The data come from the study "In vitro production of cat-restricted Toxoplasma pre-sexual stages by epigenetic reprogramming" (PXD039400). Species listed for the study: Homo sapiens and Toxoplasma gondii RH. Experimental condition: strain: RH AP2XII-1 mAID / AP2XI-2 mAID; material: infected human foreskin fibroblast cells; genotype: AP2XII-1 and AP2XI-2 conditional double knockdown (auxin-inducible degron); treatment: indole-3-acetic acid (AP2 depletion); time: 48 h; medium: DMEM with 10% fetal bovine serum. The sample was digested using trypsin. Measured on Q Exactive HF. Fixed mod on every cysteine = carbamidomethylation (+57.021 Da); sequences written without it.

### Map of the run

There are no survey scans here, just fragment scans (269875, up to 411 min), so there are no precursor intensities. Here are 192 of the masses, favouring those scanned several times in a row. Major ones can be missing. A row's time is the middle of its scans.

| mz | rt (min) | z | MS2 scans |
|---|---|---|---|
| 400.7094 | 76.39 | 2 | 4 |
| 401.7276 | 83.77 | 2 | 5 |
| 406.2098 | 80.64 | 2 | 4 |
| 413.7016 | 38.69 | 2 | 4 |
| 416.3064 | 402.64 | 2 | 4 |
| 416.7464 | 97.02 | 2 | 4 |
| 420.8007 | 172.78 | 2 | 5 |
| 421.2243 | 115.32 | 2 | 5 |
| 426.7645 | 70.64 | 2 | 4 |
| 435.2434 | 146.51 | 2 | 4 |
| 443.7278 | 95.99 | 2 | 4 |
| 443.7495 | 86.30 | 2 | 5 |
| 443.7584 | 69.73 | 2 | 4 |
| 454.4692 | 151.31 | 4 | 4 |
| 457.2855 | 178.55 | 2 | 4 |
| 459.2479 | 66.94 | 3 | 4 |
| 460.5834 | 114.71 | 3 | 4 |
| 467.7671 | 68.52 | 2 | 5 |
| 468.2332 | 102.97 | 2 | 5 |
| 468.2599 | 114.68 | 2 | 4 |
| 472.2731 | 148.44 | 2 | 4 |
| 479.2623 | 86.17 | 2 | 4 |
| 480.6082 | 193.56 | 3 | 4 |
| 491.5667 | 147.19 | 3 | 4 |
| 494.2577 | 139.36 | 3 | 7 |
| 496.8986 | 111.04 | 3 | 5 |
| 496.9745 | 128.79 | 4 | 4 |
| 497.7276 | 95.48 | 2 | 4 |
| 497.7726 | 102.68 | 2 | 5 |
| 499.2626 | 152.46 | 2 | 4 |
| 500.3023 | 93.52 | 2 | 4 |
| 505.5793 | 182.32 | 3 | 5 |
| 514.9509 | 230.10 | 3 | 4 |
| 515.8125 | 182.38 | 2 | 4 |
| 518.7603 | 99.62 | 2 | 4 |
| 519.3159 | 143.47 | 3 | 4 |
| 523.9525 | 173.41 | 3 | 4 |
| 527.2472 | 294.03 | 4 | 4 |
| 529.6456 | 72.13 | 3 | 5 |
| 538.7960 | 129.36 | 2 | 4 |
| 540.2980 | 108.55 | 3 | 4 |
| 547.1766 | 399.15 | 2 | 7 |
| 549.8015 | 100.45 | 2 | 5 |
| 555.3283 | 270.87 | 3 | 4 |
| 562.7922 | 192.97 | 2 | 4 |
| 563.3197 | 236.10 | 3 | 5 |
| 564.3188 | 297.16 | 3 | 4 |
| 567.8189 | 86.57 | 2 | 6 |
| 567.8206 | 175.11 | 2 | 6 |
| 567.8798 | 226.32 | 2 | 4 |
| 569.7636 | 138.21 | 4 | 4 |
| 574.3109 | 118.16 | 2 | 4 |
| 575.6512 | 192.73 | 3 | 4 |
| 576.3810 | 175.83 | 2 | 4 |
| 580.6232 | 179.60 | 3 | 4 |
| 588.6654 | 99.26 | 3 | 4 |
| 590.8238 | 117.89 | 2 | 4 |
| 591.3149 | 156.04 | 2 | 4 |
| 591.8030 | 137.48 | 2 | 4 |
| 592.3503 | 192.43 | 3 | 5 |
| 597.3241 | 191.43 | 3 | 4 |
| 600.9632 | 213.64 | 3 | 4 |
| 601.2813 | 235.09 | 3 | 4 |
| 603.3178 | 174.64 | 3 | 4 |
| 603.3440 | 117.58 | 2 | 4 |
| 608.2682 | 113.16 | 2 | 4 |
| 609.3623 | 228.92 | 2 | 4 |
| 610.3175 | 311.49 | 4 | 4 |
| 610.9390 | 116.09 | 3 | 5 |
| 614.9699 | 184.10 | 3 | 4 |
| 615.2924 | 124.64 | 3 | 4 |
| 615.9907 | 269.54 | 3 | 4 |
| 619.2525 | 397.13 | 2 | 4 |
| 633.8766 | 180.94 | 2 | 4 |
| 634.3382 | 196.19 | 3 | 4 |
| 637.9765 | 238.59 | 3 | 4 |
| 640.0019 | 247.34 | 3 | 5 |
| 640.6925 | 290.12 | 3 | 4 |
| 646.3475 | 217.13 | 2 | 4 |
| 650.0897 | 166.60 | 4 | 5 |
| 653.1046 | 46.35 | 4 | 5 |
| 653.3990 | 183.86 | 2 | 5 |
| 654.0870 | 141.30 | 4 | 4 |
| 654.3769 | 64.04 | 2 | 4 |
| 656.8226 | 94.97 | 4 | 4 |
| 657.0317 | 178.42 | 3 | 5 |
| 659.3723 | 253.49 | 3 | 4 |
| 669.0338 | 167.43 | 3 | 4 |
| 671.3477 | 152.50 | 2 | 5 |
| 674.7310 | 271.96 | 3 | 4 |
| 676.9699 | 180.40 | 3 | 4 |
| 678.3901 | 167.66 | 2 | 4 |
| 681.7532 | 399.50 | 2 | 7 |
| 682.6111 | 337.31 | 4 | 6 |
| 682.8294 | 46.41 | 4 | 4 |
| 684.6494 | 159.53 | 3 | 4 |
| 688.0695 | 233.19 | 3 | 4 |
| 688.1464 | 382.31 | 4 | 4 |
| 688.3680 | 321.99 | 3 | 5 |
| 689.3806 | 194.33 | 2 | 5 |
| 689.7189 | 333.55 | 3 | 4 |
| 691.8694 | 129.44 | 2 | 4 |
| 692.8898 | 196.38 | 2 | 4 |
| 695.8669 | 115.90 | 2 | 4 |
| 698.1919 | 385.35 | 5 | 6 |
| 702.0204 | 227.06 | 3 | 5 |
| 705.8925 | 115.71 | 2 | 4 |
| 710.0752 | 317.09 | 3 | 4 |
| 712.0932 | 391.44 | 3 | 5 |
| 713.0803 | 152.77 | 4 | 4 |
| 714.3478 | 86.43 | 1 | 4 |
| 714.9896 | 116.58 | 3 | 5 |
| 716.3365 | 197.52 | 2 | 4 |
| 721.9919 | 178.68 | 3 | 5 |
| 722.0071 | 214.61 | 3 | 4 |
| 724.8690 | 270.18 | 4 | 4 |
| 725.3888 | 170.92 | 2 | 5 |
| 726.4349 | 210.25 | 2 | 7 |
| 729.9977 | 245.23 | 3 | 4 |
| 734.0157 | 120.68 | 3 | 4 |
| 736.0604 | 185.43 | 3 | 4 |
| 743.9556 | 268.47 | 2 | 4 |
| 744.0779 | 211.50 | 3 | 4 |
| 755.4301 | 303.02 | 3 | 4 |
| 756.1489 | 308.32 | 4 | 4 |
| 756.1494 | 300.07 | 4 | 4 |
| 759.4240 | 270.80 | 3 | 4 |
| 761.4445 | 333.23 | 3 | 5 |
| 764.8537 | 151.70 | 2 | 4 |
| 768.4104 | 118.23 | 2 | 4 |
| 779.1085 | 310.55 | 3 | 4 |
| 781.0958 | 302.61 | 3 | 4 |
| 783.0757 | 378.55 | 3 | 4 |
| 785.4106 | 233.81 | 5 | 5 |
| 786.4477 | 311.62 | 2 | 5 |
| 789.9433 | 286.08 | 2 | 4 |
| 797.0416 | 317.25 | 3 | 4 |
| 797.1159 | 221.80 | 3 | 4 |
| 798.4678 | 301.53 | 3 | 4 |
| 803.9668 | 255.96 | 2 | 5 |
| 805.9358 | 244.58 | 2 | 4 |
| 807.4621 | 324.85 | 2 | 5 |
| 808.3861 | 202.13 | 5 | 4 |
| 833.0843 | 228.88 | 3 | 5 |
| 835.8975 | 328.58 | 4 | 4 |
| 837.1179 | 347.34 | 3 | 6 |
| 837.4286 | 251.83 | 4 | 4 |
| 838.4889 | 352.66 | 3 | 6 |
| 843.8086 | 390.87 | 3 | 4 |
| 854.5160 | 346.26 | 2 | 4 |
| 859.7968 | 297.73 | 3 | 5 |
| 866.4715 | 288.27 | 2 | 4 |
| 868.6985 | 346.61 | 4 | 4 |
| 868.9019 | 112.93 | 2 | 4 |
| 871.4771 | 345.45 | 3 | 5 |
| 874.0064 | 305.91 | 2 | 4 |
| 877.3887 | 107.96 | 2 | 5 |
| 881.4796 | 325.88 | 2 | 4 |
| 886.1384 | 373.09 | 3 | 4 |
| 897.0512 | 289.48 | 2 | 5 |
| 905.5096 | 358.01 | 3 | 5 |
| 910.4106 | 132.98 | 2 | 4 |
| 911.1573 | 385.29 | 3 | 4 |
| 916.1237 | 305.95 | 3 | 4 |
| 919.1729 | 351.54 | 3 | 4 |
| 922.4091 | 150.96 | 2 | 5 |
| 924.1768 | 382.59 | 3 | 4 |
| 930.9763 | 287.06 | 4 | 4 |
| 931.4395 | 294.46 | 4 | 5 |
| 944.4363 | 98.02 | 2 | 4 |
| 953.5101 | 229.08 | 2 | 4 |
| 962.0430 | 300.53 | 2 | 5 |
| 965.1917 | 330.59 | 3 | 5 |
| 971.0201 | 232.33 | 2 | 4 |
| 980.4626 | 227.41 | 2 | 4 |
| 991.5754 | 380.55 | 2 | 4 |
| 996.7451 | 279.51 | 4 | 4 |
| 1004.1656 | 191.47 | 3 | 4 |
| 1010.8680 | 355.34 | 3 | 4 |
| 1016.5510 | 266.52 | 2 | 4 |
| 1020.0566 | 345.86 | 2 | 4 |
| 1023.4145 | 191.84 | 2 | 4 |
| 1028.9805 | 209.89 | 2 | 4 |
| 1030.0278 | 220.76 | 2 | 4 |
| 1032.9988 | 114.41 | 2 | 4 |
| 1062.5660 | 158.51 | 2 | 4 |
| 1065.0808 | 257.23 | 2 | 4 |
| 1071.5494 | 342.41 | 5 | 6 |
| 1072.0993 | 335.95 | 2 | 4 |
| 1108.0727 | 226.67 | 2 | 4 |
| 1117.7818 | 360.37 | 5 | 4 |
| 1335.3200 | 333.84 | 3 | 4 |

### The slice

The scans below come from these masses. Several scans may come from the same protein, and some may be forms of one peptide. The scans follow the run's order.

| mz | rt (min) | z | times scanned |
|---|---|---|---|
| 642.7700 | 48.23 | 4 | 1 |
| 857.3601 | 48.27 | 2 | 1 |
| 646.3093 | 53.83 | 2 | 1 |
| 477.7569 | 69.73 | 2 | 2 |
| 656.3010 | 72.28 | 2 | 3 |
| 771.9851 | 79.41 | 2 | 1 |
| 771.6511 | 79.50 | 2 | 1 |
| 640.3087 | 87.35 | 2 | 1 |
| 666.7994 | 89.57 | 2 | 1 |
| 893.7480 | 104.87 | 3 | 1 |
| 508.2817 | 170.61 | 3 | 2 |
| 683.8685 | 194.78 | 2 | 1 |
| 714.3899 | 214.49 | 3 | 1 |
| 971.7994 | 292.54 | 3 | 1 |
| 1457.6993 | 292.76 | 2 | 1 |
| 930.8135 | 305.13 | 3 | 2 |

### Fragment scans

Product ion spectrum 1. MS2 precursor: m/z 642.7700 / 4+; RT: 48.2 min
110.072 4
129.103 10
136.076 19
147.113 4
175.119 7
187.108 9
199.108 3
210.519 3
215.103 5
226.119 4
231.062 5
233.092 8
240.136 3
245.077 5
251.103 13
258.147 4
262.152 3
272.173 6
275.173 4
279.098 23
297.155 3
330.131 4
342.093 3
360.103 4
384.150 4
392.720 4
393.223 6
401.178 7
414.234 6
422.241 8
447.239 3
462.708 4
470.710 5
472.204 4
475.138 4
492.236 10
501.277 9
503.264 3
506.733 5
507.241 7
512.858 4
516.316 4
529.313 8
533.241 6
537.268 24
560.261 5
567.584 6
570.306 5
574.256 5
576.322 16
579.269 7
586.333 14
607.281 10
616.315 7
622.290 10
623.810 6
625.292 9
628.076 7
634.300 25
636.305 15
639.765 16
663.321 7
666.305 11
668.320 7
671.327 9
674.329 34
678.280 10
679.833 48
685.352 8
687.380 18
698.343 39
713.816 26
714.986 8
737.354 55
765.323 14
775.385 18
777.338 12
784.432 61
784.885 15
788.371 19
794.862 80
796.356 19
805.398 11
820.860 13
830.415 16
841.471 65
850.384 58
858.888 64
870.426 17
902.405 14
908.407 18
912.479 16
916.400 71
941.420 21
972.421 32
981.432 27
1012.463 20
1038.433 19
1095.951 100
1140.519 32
Peptide call: YDVDDEDQDDSGRANAQHDFQK
Match probability: 0.99
Protein: Prolyl endopeptidase (BN1205_033470, B9QH13, Toxoplasma gondii)
Fragment ions:
- 110.072: H immonium
- 129.103: y1-H2O
- 136.076: Y immonium
- 147.113: y1
- 187.108: int(DV-CO)
- 215.103: int(DV)
- 231.062: int(DD)
- 245.077: int(DE)
- 251.103: a2
- 258.147: y2-NH3
- 275.173: y2
- 279.098: b2
- 330.131: int(DVD)
- 342.093: int(DDE-H2O)
- 360.103: int(DDE)
- 422.241: y3
- 537.268: y4
- 671.327: y12-NH3++
- 674.329: y5
- 679.833: y12++
- 737.354: y13++
- 794.862: y14++
- 850.384: y15-NH3++
- 858.888: y15++
- 916.400: y16++
- 972.421: y17-NH3++
- 1038.433: y18++
- 1095.951: y19++

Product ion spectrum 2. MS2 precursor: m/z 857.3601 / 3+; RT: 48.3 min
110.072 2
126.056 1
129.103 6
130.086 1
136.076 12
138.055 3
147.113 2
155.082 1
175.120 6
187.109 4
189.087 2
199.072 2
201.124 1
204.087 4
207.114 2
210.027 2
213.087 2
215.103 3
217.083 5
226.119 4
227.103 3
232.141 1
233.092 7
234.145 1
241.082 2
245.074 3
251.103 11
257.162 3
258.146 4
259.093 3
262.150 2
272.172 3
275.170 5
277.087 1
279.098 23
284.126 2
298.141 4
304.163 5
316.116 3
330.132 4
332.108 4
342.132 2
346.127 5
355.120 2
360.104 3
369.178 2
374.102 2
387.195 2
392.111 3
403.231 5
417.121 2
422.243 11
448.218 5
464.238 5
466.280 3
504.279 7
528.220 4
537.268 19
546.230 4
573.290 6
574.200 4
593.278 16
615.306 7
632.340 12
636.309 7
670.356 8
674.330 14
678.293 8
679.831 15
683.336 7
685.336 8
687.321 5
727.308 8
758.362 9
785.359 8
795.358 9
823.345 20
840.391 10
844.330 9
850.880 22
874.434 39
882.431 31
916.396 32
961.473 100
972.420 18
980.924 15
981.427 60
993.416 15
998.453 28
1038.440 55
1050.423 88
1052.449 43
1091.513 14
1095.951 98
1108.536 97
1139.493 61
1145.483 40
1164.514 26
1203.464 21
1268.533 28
Peptide call: YDVDDEDQDDSGRANAQHDFQK at M+2
Match probability: 0.99
Protein: Prolyl endopeptidase (BN1205_033470, B9QH13, Toxoplasma gondii)
Fragment ions:
- 110.072: H immonium
- 129.103: y1-H2O
- 130.086: y1-NH3
- 136.076: Y immonium
- 147.113: y1
- 251.103: a2
- 257.162: y2-H2O
- 258.146: y2-NH3
- 275.170: y2
- 279.098: b2
- 330.132: int(DVD)
- 360.104: int(DDE)
- 422.243: y3
- 528.220: int(QHDF)
- 537.268: y4
- 636.309: y11++
- 674.330: y5
- 679.831: y12++
- 785.359: y6-NH3
- 916.396: y16++
- 972.420: y17-NH3++
- 980.924: y17++
- 981.427: y17++ 13C
- 1038.440: y18++
- 1095.951: y19++
- 1145.483: y20++

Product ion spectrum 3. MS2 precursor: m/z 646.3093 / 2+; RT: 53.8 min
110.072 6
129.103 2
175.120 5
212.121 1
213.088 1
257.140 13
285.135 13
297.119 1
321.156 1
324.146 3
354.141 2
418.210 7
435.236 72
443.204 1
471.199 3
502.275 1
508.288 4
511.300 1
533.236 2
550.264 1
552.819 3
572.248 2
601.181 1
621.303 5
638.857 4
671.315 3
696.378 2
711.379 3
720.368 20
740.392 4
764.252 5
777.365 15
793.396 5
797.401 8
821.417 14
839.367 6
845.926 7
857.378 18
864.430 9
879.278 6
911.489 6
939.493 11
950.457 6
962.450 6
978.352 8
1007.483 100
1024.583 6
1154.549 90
Peptide call: HFGETVADPYR
Match probability: 0.99
Protein: Prolyl endopeptidase (BN1205_033470, B9QH13, Toxoplasma gondii)
Fragment ions:
- 110.072: H immonium
- 175.120: y1
- 213.088: int(DP)
- 257.140: a2
- 285.135: b2
- 321.156: y2-NH3
- 324.146: b3-H2O
- 418.210: y3-NH3
- 435.236: y3
- 443.204: a4
- 471.199: b4
- 533.236: y4-NH3
- 550.264: y4
- 572.248: b5
- 621.303: y5
- 671.315: b6
- 720.368: y6
- 821.417: y7
- 839.367: b8-H2O
- 857.378: b8
- 950.457: y8
- 1007.483: y9
- 1154.549: y10

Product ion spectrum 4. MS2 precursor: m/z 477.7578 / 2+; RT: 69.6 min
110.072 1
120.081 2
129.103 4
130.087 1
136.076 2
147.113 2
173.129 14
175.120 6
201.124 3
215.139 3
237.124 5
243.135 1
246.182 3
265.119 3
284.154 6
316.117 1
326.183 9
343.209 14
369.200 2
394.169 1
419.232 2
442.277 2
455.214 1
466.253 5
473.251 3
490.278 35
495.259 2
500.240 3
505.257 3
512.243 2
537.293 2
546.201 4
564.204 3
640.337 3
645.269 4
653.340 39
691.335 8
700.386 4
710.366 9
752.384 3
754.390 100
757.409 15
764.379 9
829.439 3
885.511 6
Peptide call: SLTYFPAR
Match probability: 0.99
Protein: Prolyl endopeptidase (BN1205_033470, B9QH13, Toxoplasma gondii)
Fragment ions:
- 120.081: F immonium
- 136.076: Y immonium
- 173.129: a2
- 175.120: y1
- 201.124: b2
- 215.139: int(LT)
- 237.124: int(TY-CO)
- 265.119: int(TY)
- 326.183: y3-NH3
- 343.209: y3
- 473.251: y4-NH3
- 490.278: y4
- 653.340: y5
- 754.390: y6

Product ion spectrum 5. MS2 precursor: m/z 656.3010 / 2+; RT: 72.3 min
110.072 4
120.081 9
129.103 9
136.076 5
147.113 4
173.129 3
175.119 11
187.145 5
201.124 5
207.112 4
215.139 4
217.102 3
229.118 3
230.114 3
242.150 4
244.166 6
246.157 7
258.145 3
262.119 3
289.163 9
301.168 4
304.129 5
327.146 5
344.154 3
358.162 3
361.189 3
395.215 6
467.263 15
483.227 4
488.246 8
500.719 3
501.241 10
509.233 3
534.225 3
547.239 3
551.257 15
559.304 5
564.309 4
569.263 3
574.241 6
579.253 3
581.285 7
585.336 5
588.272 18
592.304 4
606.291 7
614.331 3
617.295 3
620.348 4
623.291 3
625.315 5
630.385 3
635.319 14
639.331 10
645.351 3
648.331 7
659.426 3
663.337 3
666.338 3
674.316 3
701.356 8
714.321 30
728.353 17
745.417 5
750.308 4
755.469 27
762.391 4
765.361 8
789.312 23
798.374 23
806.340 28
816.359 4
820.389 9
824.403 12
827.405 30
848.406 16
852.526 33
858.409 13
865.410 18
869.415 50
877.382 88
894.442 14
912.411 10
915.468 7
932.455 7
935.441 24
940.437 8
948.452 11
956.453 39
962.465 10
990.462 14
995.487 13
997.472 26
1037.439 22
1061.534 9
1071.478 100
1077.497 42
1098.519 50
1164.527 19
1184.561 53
Peptide call: FSSLAW(+31.99)SPDNR
Match probability: 0.90
Protein: Prolyl endopeptidase (BN1205_033470, B9QH13, Toxoplasma gondii)
Fragment ions:
- 120.081: F immonium
- 175.119: y1
- 207.112: a2
- 289.163: y2
- 304.129: b3-H2O
- 483.227: y4-H2O
- 488.246: b5-H2O
- 501.241: y4
- 588.272: y5
- 789.312: y6-NH3
- 806.340: y6
- 877.382: y7
- 990.462: y8
- 1077.497: y9
- 1164.527: y10

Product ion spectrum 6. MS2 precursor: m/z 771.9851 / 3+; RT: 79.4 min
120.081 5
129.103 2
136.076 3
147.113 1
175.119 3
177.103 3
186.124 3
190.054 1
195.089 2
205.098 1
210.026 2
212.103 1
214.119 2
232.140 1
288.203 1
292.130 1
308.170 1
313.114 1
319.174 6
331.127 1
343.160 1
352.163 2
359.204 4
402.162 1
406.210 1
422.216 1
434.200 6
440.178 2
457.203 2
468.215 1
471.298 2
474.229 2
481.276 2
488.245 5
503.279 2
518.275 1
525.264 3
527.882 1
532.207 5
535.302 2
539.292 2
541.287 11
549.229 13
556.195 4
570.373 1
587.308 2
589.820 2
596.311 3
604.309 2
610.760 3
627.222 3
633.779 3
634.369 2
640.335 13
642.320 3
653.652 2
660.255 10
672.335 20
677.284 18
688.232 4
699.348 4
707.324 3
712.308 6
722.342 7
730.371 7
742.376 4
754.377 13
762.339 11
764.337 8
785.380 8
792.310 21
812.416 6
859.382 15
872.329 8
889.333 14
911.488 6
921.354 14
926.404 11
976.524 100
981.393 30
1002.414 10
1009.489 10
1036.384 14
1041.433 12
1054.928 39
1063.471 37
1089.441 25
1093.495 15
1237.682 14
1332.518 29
Peptide call: GFFYNRYDVDDEDQDDSGR at M+1
Match probability: 0.99
Protein: Prolyl endopeptidase (BN1205_033470, B9QH13, Toxoplasma gondii)
Fragment ions:
- 120.081: F immonium
- 136.076: Y immonium
- 175.119: y1
- 177.103: a2
- 205.098: b2
- 232.140: y2
- 319.174: y3
- 352.163: b3
- 434.200: y4
- 532.207: y5-NH3
- 549.229: y5
- 660.255: y6-NH3
- 677.284: y6
- 785.380: b6
- 792.310: y7
- 921.354: y8
- 981.393: y16++
- 1036.384: y9
- 1054.928: y17++
- 1063.471: b8

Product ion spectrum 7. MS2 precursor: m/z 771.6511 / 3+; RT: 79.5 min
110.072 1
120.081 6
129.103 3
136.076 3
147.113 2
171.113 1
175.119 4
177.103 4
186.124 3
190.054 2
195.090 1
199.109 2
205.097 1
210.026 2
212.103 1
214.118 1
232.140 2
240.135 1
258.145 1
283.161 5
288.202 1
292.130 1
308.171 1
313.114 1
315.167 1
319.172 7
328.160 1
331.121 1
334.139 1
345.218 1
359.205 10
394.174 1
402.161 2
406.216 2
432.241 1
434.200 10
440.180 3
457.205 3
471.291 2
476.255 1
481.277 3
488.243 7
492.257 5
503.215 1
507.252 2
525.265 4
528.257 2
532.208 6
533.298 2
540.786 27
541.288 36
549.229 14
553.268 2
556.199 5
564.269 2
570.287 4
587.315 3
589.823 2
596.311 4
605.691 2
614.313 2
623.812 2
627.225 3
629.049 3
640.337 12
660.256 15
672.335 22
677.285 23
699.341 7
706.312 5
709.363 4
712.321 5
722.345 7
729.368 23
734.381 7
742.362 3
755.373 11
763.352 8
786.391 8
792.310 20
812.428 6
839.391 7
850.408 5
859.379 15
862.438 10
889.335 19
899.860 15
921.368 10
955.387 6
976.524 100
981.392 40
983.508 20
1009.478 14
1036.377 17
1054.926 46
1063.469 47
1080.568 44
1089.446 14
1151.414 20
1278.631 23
Peptide call: GFFYNRYDVDDEDQDDSGR
Match probability: 0.99
Protein: Prolyl endopeptidase (BN1205_033470, B9QH13, Toxoplasma gondii)
Fragment ions:
- 120.081: F immonium
- 136.076: Y immonium
- 175.119: y1
- 177.103: a2
- 205.097: b2
- 232.140: y2
- 319.172: y3
- 434.200: y4
- 549.229: y5
- 660.256: y6-NH3
- 677.285: y6
- 792.310: y7
- 899.860: y15++
- 981.392: y16++
- 1036.377: y9
- 1054.926: y17++
- 1063.469: b8
- 1151.414: y10

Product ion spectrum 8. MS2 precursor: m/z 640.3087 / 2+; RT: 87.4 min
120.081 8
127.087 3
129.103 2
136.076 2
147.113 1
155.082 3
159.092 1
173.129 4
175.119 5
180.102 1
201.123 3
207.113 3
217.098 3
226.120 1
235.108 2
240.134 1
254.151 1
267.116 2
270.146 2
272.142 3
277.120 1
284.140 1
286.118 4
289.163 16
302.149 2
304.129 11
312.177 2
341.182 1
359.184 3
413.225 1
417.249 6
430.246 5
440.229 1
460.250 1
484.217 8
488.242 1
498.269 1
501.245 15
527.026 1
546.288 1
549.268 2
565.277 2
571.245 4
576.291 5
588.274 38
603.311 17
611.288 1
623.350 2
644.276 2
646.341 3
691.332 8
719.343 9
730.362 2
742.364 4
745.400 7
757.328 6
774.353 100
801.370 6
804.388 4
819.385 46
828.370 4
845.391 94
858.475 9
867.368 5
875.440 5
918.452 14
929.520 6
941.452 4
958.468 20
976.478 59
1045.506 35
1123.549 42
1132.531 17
Against scan 5, this peptide measures about 31.98 Da lighter. Recurring here: that scan's y1, y2, y4 and y5. Shifted by that mass: that scan's y6 to 774.353, y7 to 845.391, y8 to 958.468, y9 to 1045.506, y10 to 1132.531.
Peptide call: FSSLAWSPDNR
Match probability: 0.99
Protein: Prolyl endopeptidase (BN1205_033470, B9QH13, Toxoplasma gondii)
Fragment ions:
- 120.081: F immonium
- 159.092: W immonium
- 173.129: int(SL-CO)
- 175.119: y1
- 201.123: int(SL)
- 207.113: a2
- 217.098: b2-H2O
- 235.108: b2
- 289.163: y2
- 304.129: b3-H2O
- 484.217: y4-NH3
- 501.245: y4
- 571.245: y5-NH3
- 588.274: y5
- 757.328: y6-NH3
- 774.353: y6
- 828.370: y7-NH3
- 845.391: y7
- 941.452: y8-NH3
- 958.468: y8
- 1045.506: y9
- 1132.531: y10
Probable second peptide in the scan: GPFGVTDADLER (2+), giving b2 155.082, b3 302.149, y3 417.249, y5 603.311, y7 819.385, y8 918.452

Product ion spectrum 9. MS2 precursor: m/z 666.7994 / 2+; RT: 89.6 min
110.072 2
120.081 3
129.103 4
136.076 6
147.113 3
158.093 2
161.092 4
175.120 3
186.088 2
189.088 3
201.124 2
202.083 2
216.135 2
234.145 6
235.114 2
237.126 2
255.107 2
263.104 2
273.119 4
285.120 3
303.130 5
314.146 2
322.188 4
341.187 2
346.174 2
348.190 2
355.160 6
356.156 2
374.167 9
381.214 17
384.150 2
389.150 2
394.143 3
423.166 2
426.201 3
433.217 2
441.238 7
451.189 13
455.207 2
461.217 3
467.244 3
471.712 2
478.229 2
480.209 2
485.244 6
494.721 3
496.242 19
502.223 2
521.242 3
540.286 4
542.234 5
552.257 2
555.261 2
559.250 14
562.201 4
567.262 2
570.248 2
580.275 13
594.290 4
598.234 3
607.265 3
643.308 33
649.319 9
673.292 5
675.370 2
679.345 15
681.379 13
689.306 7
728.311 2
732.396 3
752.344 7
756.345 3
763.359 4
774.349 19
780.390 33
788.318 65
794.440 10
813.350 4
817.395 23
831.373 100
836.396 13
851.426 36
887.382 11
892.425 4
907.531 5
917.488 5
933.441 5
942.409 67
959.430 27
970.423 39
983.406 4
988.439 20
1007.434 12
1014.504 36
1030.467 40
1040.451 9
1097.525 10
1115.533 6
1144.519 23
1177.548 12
Peptide call: TSNAQGMFDFSK
Match probability: 0.99
Protein: Prolyl endopeptidase (BN1205_033470, B9QH13, Toxoplasma gondii)
Fragment ions:
- 120.081: F immonium
- 129.103: y1-H2O
- 147.113: y1
- 158.093: int(NA-CO)
- 161.092: a2
- 186.088: int(NA)
- 189.088: b2
- 202.083: int(SN)
- 216.135: y2-H2O
- 234.145: y2
- 255.107: int(SNA-H2O)
- 263.104: int(FD)
- 273.119: int(SNA)
- 285.120: b3-H2O
- 303.130: b3
- 314.146: int(NAQ)
- 346.174: a4
- 356.156: b4-H2O
- 374.167: b4
- 381.214: y3
- 394.143: int(MFD)
- 471.712: y8-NH3++
- 478.229: y4-H2O
- 496.242: y4
- 502.223: b5
- 559.250: b6
- 607.265: y11-H2O++
- 643.308: y5
- 756.345: y6-H2O
- 774.349: y6
- 831.373: y7
- 942.409: y8-NH3
- 959.430: y8
- 1030.467: y9
- 1144.519: y10

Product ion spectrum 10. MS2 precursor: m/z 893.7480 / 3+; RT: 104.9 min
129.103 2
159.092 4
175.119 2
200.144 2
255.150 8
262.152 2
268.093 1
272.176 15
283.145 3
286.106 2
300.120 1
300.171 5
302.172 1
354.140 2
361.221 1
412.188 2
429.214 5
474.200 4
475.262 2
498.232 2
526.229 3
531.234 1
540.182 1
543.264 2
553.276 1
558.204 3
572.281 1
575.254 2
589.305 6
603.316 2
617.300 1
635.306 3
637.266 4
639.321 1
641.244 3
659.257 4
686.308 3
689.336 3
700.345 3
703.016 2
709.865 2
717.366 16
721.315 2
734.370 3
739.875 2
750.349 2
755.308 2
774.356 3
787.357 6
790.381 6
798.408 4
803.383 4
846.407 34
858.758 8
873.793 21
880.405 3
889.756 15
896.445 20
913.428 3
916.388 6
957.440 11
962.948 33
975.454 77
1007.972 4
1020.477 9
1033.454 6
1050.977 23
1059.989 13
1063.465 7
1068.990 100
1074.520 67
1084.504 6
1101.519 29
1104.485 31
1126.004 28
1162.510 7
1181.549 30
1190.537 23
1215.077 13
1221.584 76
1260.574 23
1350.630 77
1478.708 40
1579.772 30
Peptide call: WLENPDSEETKEFVEEQNNVSR
Match probability: 0.99
Protein: Prolyl endopeptidase (BN1205_033470, B9QH13, Toxoplasma gondii)
Fragment ions:
- 159.092: W immonium
- 175.119: y1
- 262.152: y2
- 272.176: a2
- 300.120: int(PDS)
- 300.171: b2
- 361.221: y3
- 429.214: b3
- 475.262: y4
- 526.229: b4-NH3
- 543.264: b4
- 558.204: int(PDSEE)
- 572.281: y5-NH3
- 589.305: y5
- 659.257: int(PDSEET)
- 700.345: y6-NH3
- 717.366: y6
- 721.315: b12-NH3++
- 739.875: y12++
- 790.381: y13++
- 846.407: y7
- 957.440: y8-H2O
- 962.948: y16++
- 975.454: y8
- 1059.989: y18-H2O++
- 1068.990: y18++
- 1074.520: y9
- 1126.004: y19++
- 1190.537: y20++
- 1221.584: y10
- 1350.630: y11
- 1579.772: y13

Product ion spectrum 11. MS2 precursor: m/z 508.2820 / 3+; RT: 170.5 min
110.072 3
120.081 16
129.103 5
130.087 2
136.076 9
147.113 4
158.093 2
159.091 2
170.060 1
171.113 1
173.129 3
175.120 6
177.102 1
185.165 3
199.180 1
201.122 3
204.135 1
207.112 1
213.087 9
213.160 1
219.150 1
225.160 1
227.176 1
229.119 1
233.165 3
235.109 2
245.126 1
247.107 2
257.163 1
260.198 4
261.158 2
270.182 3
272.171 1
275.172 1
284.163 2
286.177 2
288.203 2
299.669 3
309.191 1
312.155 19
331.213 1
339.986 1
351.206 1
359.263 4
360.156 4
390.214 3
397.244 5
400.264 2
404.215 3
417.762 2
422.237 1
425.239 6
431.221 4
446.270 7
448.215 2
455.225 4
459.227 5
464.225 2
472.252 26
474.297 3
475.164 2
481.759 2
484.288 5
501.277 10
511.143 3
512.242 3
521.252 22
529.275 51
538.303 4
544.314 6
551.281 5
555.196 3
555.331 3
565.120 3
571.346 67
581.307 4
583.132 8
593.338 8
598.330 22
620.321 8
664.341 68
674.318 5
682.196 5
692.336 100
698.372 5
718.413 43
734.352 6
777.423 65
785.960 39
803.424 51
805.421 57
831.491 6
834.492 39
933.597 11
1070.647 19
Peptide call: RVTDGYLFPDVLK
Match probability: 0.99
Protein: Prolyl endopeptidase (BN1205_033470, B9QH13, Toxoplasma gondii)
Fragment ions:
- 120.081: F immonium
- 129.103: y1-H2O
- 130.087: y1-NH3
- 136.076: Y immonium
- 147.113: y1
- 173.129: int(VT-CO)
- 185.165: int(VL-CO)
- 201.122: int(VT)
- 213.087: int(PD)
- 213.160: int(VL)
- 233.165: int(LF-CO)
- 245.126: int(FP)
- 260.198: y2
- 261.158: int(LF)
- 286.177: y5++
- 312.155: int(PDV)
- 359.263: y3
- 360.156: int(FPD)
- 425.239: int(PDVL)
- 455.225: b4-NH3
- 459.227: int(FPDV)
- 472.252: b4
- 474.297: y4
- 501.277: a5
- 512.242: b5-NH3
- 529.275: b5
- 571.346: y5
- 664.341: a6
- 674.318: b6-H2O
- 692.336: b6
- 718.413: y6
- 777.423: a7
- 805.421: b7
- 831.491: y7

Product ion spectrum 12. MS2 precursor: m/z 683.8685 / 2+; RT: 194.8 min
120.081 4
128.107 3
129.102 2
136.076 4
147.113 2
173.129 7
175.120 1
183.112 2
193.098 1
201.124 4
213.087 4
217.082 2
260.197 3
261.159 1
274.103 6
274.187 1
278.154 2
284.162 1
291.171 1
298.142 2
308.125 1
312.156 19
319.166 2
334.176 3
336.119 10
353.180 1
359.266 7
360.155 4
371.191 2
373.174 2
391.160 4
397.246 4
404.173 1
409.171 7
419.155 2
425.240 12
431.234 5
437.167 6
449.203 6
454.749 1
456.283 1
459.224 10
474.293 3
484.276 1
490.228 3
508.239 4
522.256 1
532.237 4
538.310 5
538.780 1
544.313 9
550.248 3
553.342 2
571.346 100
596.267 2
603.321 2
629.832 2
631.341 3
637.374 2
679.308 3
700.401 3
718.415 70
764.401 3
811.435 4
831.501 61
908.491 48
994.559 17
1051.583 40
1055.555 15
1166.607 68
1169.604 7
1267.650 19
Compared with scan 11, this peptide measures about 156.10 Da lighter. The peaks in common include that scan's y1, y2, y3, y4, y5, y6 and y7. Moved by the same mass: scan 11's b5 to 373.174 (b4 here).
Peptide call: VTDGYLFPDVLK
Match probability: 0.99
Protein: Prolyl endopeptidase (BN1205_033470, B9QH13, Toxoplasma gondii)
Fragment ions:
- 120.081: F immonium
- 129.102: y1-H2O
- 136.076: Y immonium
- 147.113: y1
- 173.129: a2
- 183.112: b2-H2O
- 201.124: b2
- 213.087: int(PD)
- 217.082: int(TD)
- 260.197: y2
- 261.159: int(LF)
- 274.103: int(TDG)
- 298.142: b3-H2O
- 312.156: int(PDV)
- 334.176: int(GYL)
- 336.119: int(DGY)
- 359.266: y3
- 360.155: int(FPD)
- 373.174: b4
- 425.240: int(PDVL)
- 437.167: int(TDGY)
- 449.203: int(DGYL)
- 456.283: y4-H2O
- 459.224: int(FPDV)
- 474.293: y4
- 571.346: y5
- 700.401: y6-H2O
- 718.415: y6
- 831.501: y7
- 994.559: y8
- 1051.583: y9
- 1166.607: y10
- 1267.650: y11
Probable second peptide in the scan: TPNFPSSVLFMK (2+), giving y2 278.154, y4 538.310, y5 637.374, y7 811.435, y8 908.491, y9 1055.555, y10 1169.604

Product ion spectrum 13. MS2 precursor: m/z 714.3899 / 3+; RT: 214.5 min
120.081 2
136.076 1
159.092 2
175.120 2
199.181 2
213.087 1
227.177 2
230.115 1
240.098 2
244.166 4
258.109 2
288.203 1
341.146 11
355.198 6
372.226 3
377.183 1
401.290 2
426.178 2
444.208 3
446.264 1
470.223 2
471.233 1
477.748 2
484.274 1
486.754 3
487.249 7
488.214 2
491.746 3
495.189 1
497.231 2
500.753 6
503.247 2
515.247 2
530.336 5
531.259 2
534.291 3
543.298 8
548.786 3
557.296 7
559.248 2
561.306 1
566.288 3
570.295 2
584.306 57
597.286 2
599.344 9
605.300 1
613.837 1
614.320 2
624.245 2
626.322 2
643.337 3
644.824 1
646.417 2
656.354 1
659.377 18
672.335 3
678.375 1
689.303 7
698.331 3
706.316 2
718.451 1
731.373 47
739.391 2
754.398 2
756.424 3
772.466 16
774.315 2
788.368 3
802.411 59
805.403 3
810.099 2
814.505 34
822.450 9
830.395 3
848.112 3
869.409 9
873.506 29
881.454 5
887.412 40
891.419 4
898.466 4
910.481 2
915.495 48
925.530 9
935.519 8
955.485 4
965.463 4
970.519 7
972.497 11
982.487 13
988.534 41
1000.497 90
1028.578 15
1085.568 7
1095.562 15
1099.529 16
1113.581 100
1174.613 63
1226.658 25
Peptide call: LGTDQKEDILILAFPDQPK
Match probability: 0.99
Protein: Prolyl endopeptidase (BN1205_033470, B9QH13, Toxoplasma gondii)
Fragment ions:
- 120.081: F immonium
- 199.181: int(IL-CO)
- 213.087: int(PD)
- 227.177: int(IL)
- 244.166: y2
- 341.146: int(PDQ)
- 355.198: y3-NH3
- 372.226: y3
- 444.208: b8++
- 470.223: y4-NH3
- 487.249: y4
- 488.214: int(FPDQ)
- 491.746: b9-H2O++
- 497.231: b5-H2O
- 500.753: b9++
- 515.247: b5
- 548.786: b10-NH3++
- 557.296: b10++
- 584.306: y5
- 613.837: b11++
- 626.322: b6-NH3
- 643.337: b6
- 731.373: y6
- 802.411: y7
- 869.409: b8-H2O
- 887.412: b8
- 898.466: y8-NH3
- 915.495: y8
- 972.497: a9
- 982.487: b9-H2O
- 1000.497: b9
- 1028.578: y9
- 1095.562: b10-H2O
- 1113.581: b10
- 1226.658: b11

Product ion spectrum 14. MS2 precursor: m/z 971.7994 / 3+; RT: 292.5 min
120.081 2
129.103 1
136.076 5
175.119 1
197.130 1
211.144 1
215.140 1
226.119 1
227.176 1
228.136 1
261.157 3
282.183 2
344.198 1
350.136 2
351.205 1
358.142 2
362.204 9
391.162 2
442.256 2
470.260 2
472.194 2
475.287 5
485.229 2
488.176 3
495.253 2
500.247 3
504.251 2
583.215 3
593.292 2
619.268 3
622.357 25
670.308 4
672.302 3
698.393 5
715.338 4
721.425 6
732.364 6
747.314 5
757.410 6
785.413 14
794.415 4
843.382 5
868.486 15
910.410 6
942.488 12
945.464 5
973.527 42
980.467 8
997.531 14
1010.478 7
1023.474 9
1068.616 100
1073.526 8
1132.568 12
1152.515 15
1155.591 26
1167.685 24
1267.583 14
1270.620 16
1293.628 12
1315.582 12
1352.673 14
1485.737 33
Peptide call: IIENFDAGYEYLTNDGTEFVFLTNK
Match probability: 0.99
Protein: Prolyl endopeptidase (BN1205_033470, B9QH13, Toxoplasma gondii)
Fragment ions:
- 120.081: F immonium
- 129.103: y1-H2O
- 136.076: Y immonium
- 227.176: b2
- 261.157: y2
- 344.198: y3-H2O
- 350.136: int(GYE)
- 362.204: y3
- 391.162: int(ENF)
- 470.260: b4
- 475.287: y4
- 622.357: y5
- 715.338: b6-NH3
- 721.425: y6
- 732.364: b6
- 843.382: b8-NH3
- 868.486: y7
- 997.531: y8
- 1023.474: b9
- 1152.515: b10
- 1155.591: y10
- 1270.620: y11
- 1315.582: b11
- 1485.737: y13

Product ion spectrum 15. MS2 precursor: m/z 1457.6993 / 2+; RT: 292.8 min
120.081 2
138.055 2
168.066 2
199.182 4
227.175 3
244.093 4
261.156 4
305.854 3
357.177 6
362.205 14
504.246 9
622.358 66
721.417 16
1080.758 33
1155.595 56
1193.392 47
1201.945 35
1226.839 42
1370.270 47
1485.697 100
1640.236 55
Peptide call: IIENFDAGYEYLTNDGTEFVFLTNK at M+1
Match probability: 0.85
Other candidates: none of these (confidence 0.15)
Protein: Prolyl endopeptidase (BN1205_033470, B9QH13, Toxoplasma gondii)
Fragment ions:
- 120.081: F immonium
- 199.182: a2
- 227.175: b2
- 244.093: int(EN)
- 261.156: y2
- 357.177: int(IEN)
- 362.205: y3
- 504.246: int(IENF)
- 622.358: y5
- 721.417: y6
- 1155.595: y10
- 1485.697: y13

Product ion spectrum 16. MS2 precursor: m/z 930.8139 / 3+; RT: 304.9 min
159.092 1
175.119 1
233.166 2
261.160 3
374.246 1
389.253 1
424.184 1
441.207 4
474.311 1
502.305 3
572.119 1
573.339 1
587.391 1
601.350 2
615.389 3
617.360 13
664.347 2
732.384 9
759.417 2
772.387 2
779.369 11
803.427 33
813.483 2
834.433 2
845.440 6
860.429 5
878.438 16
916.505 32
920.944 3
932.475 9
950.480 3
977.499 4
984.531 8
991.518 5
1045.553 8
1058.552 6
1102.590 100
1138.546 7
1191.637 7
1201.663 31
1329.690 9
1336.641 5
Peptide call: FLIAGIAESCSPTNQVWIADLDTIR
Match probability: 0.99
Protein: Prolyl endopeptidase (BN1205_033470, B9QH13, Toxoplasma gondii)
Fragment ions:
- 159.092: W immonium
- 175.119: y1
- 233.166: a2
- 261.160: b2
- 374.246: b3
- 389.253: y3
- 441.207: int(PTNQ)
- 474.311: a5
- 502.305: b5
- 587.391: a6
- 615.389: b6
- 617.360: y5
- 732.384: y6
- 803.427: y7
- 916.505: y8
- 1102.590: y9
- 1201.663: y10

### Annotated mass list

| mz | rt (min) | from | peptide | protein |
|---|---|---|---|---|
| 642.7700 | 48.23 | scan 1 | YDVDDEDQDDSGRANAQHDFQK | Prolyl endopeptidase (B9QH13) |
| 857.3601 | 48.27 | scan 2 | YDVDDEDQDDSGRANAQHDFQK at M+2 | Prolyl endopeptidase (B9QH13) |
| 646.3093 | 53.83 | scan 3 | HFGETVADPYR | Prolyl endopeptidase (B9QH13) |
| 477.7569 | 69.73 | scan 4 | SLTYFPAR | Prolyl endopeptidase (B9QH13) |
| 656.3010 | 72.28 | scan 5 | FSSLAW(+31.99)SPDNR | Prolyl endopeptidase (B9QH13) |
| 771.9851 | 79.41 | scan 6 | GFFYNRYDVDDEDQDDSGR at M+1 | Prolyl endopeptidase (B9QH13) |
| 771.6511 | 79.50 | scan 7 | GFFYNRYDVDDEDQDDSGR | Prolyl endopeptidase (B9QH13) |
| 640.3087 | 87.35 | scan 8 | FSSLAWSPDNR | Prolyl endopeptidase (B9QH13) |
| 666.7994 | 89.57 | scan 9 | TSNAQGMFDFSK | Prolyl endopeptidase (B9QH13) |
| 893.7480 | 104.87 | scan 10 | WLENPDSEETKEFVEEQNNVSR | Prolyl endopeptidase (B9QH13) |
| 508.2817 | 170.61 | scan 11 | RVTDGYLFPDVLK | Prolyl endopeptidase (B9QH13) |
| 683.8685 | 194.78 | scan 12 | VTDGYLFPDVLK | Prolyl endopeptidase (B9QH13) |
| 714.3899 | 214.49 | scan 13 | LGTDQKEDILILAFPDQPK | Prolyl endopeptidase (B9QH13) |
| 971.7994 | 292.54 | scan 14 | IIENFDAGYEYLTNDGTEFVFLTNK | Prolyl endopeptidase (B9QH13) |
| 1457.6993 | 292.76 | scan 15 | IIENFDAGYEYLTNDGTEFVFLTNK at M+1 | Prolyl endopeptidase (B9QH13) |
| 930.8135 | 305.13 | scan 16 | FLIAGIAESCSPTNQVWIADLDTIR | Prolyl endopeptidase (B9QH13) |

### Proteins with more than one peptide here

- Scans 1, 2, 3, 4, 5, 6, 7, 8, 9, 10, 11, 12, 13, 14, 15 and 16: 12 peptides of Prolyl endopeptidase (BN1205_033470, B9QH13, Toxoplasma gondii). These scans cover residues 104-111, 120-152, 258-270, 274-312, 318-336, 349-385 and 391-415 of its 825 residues.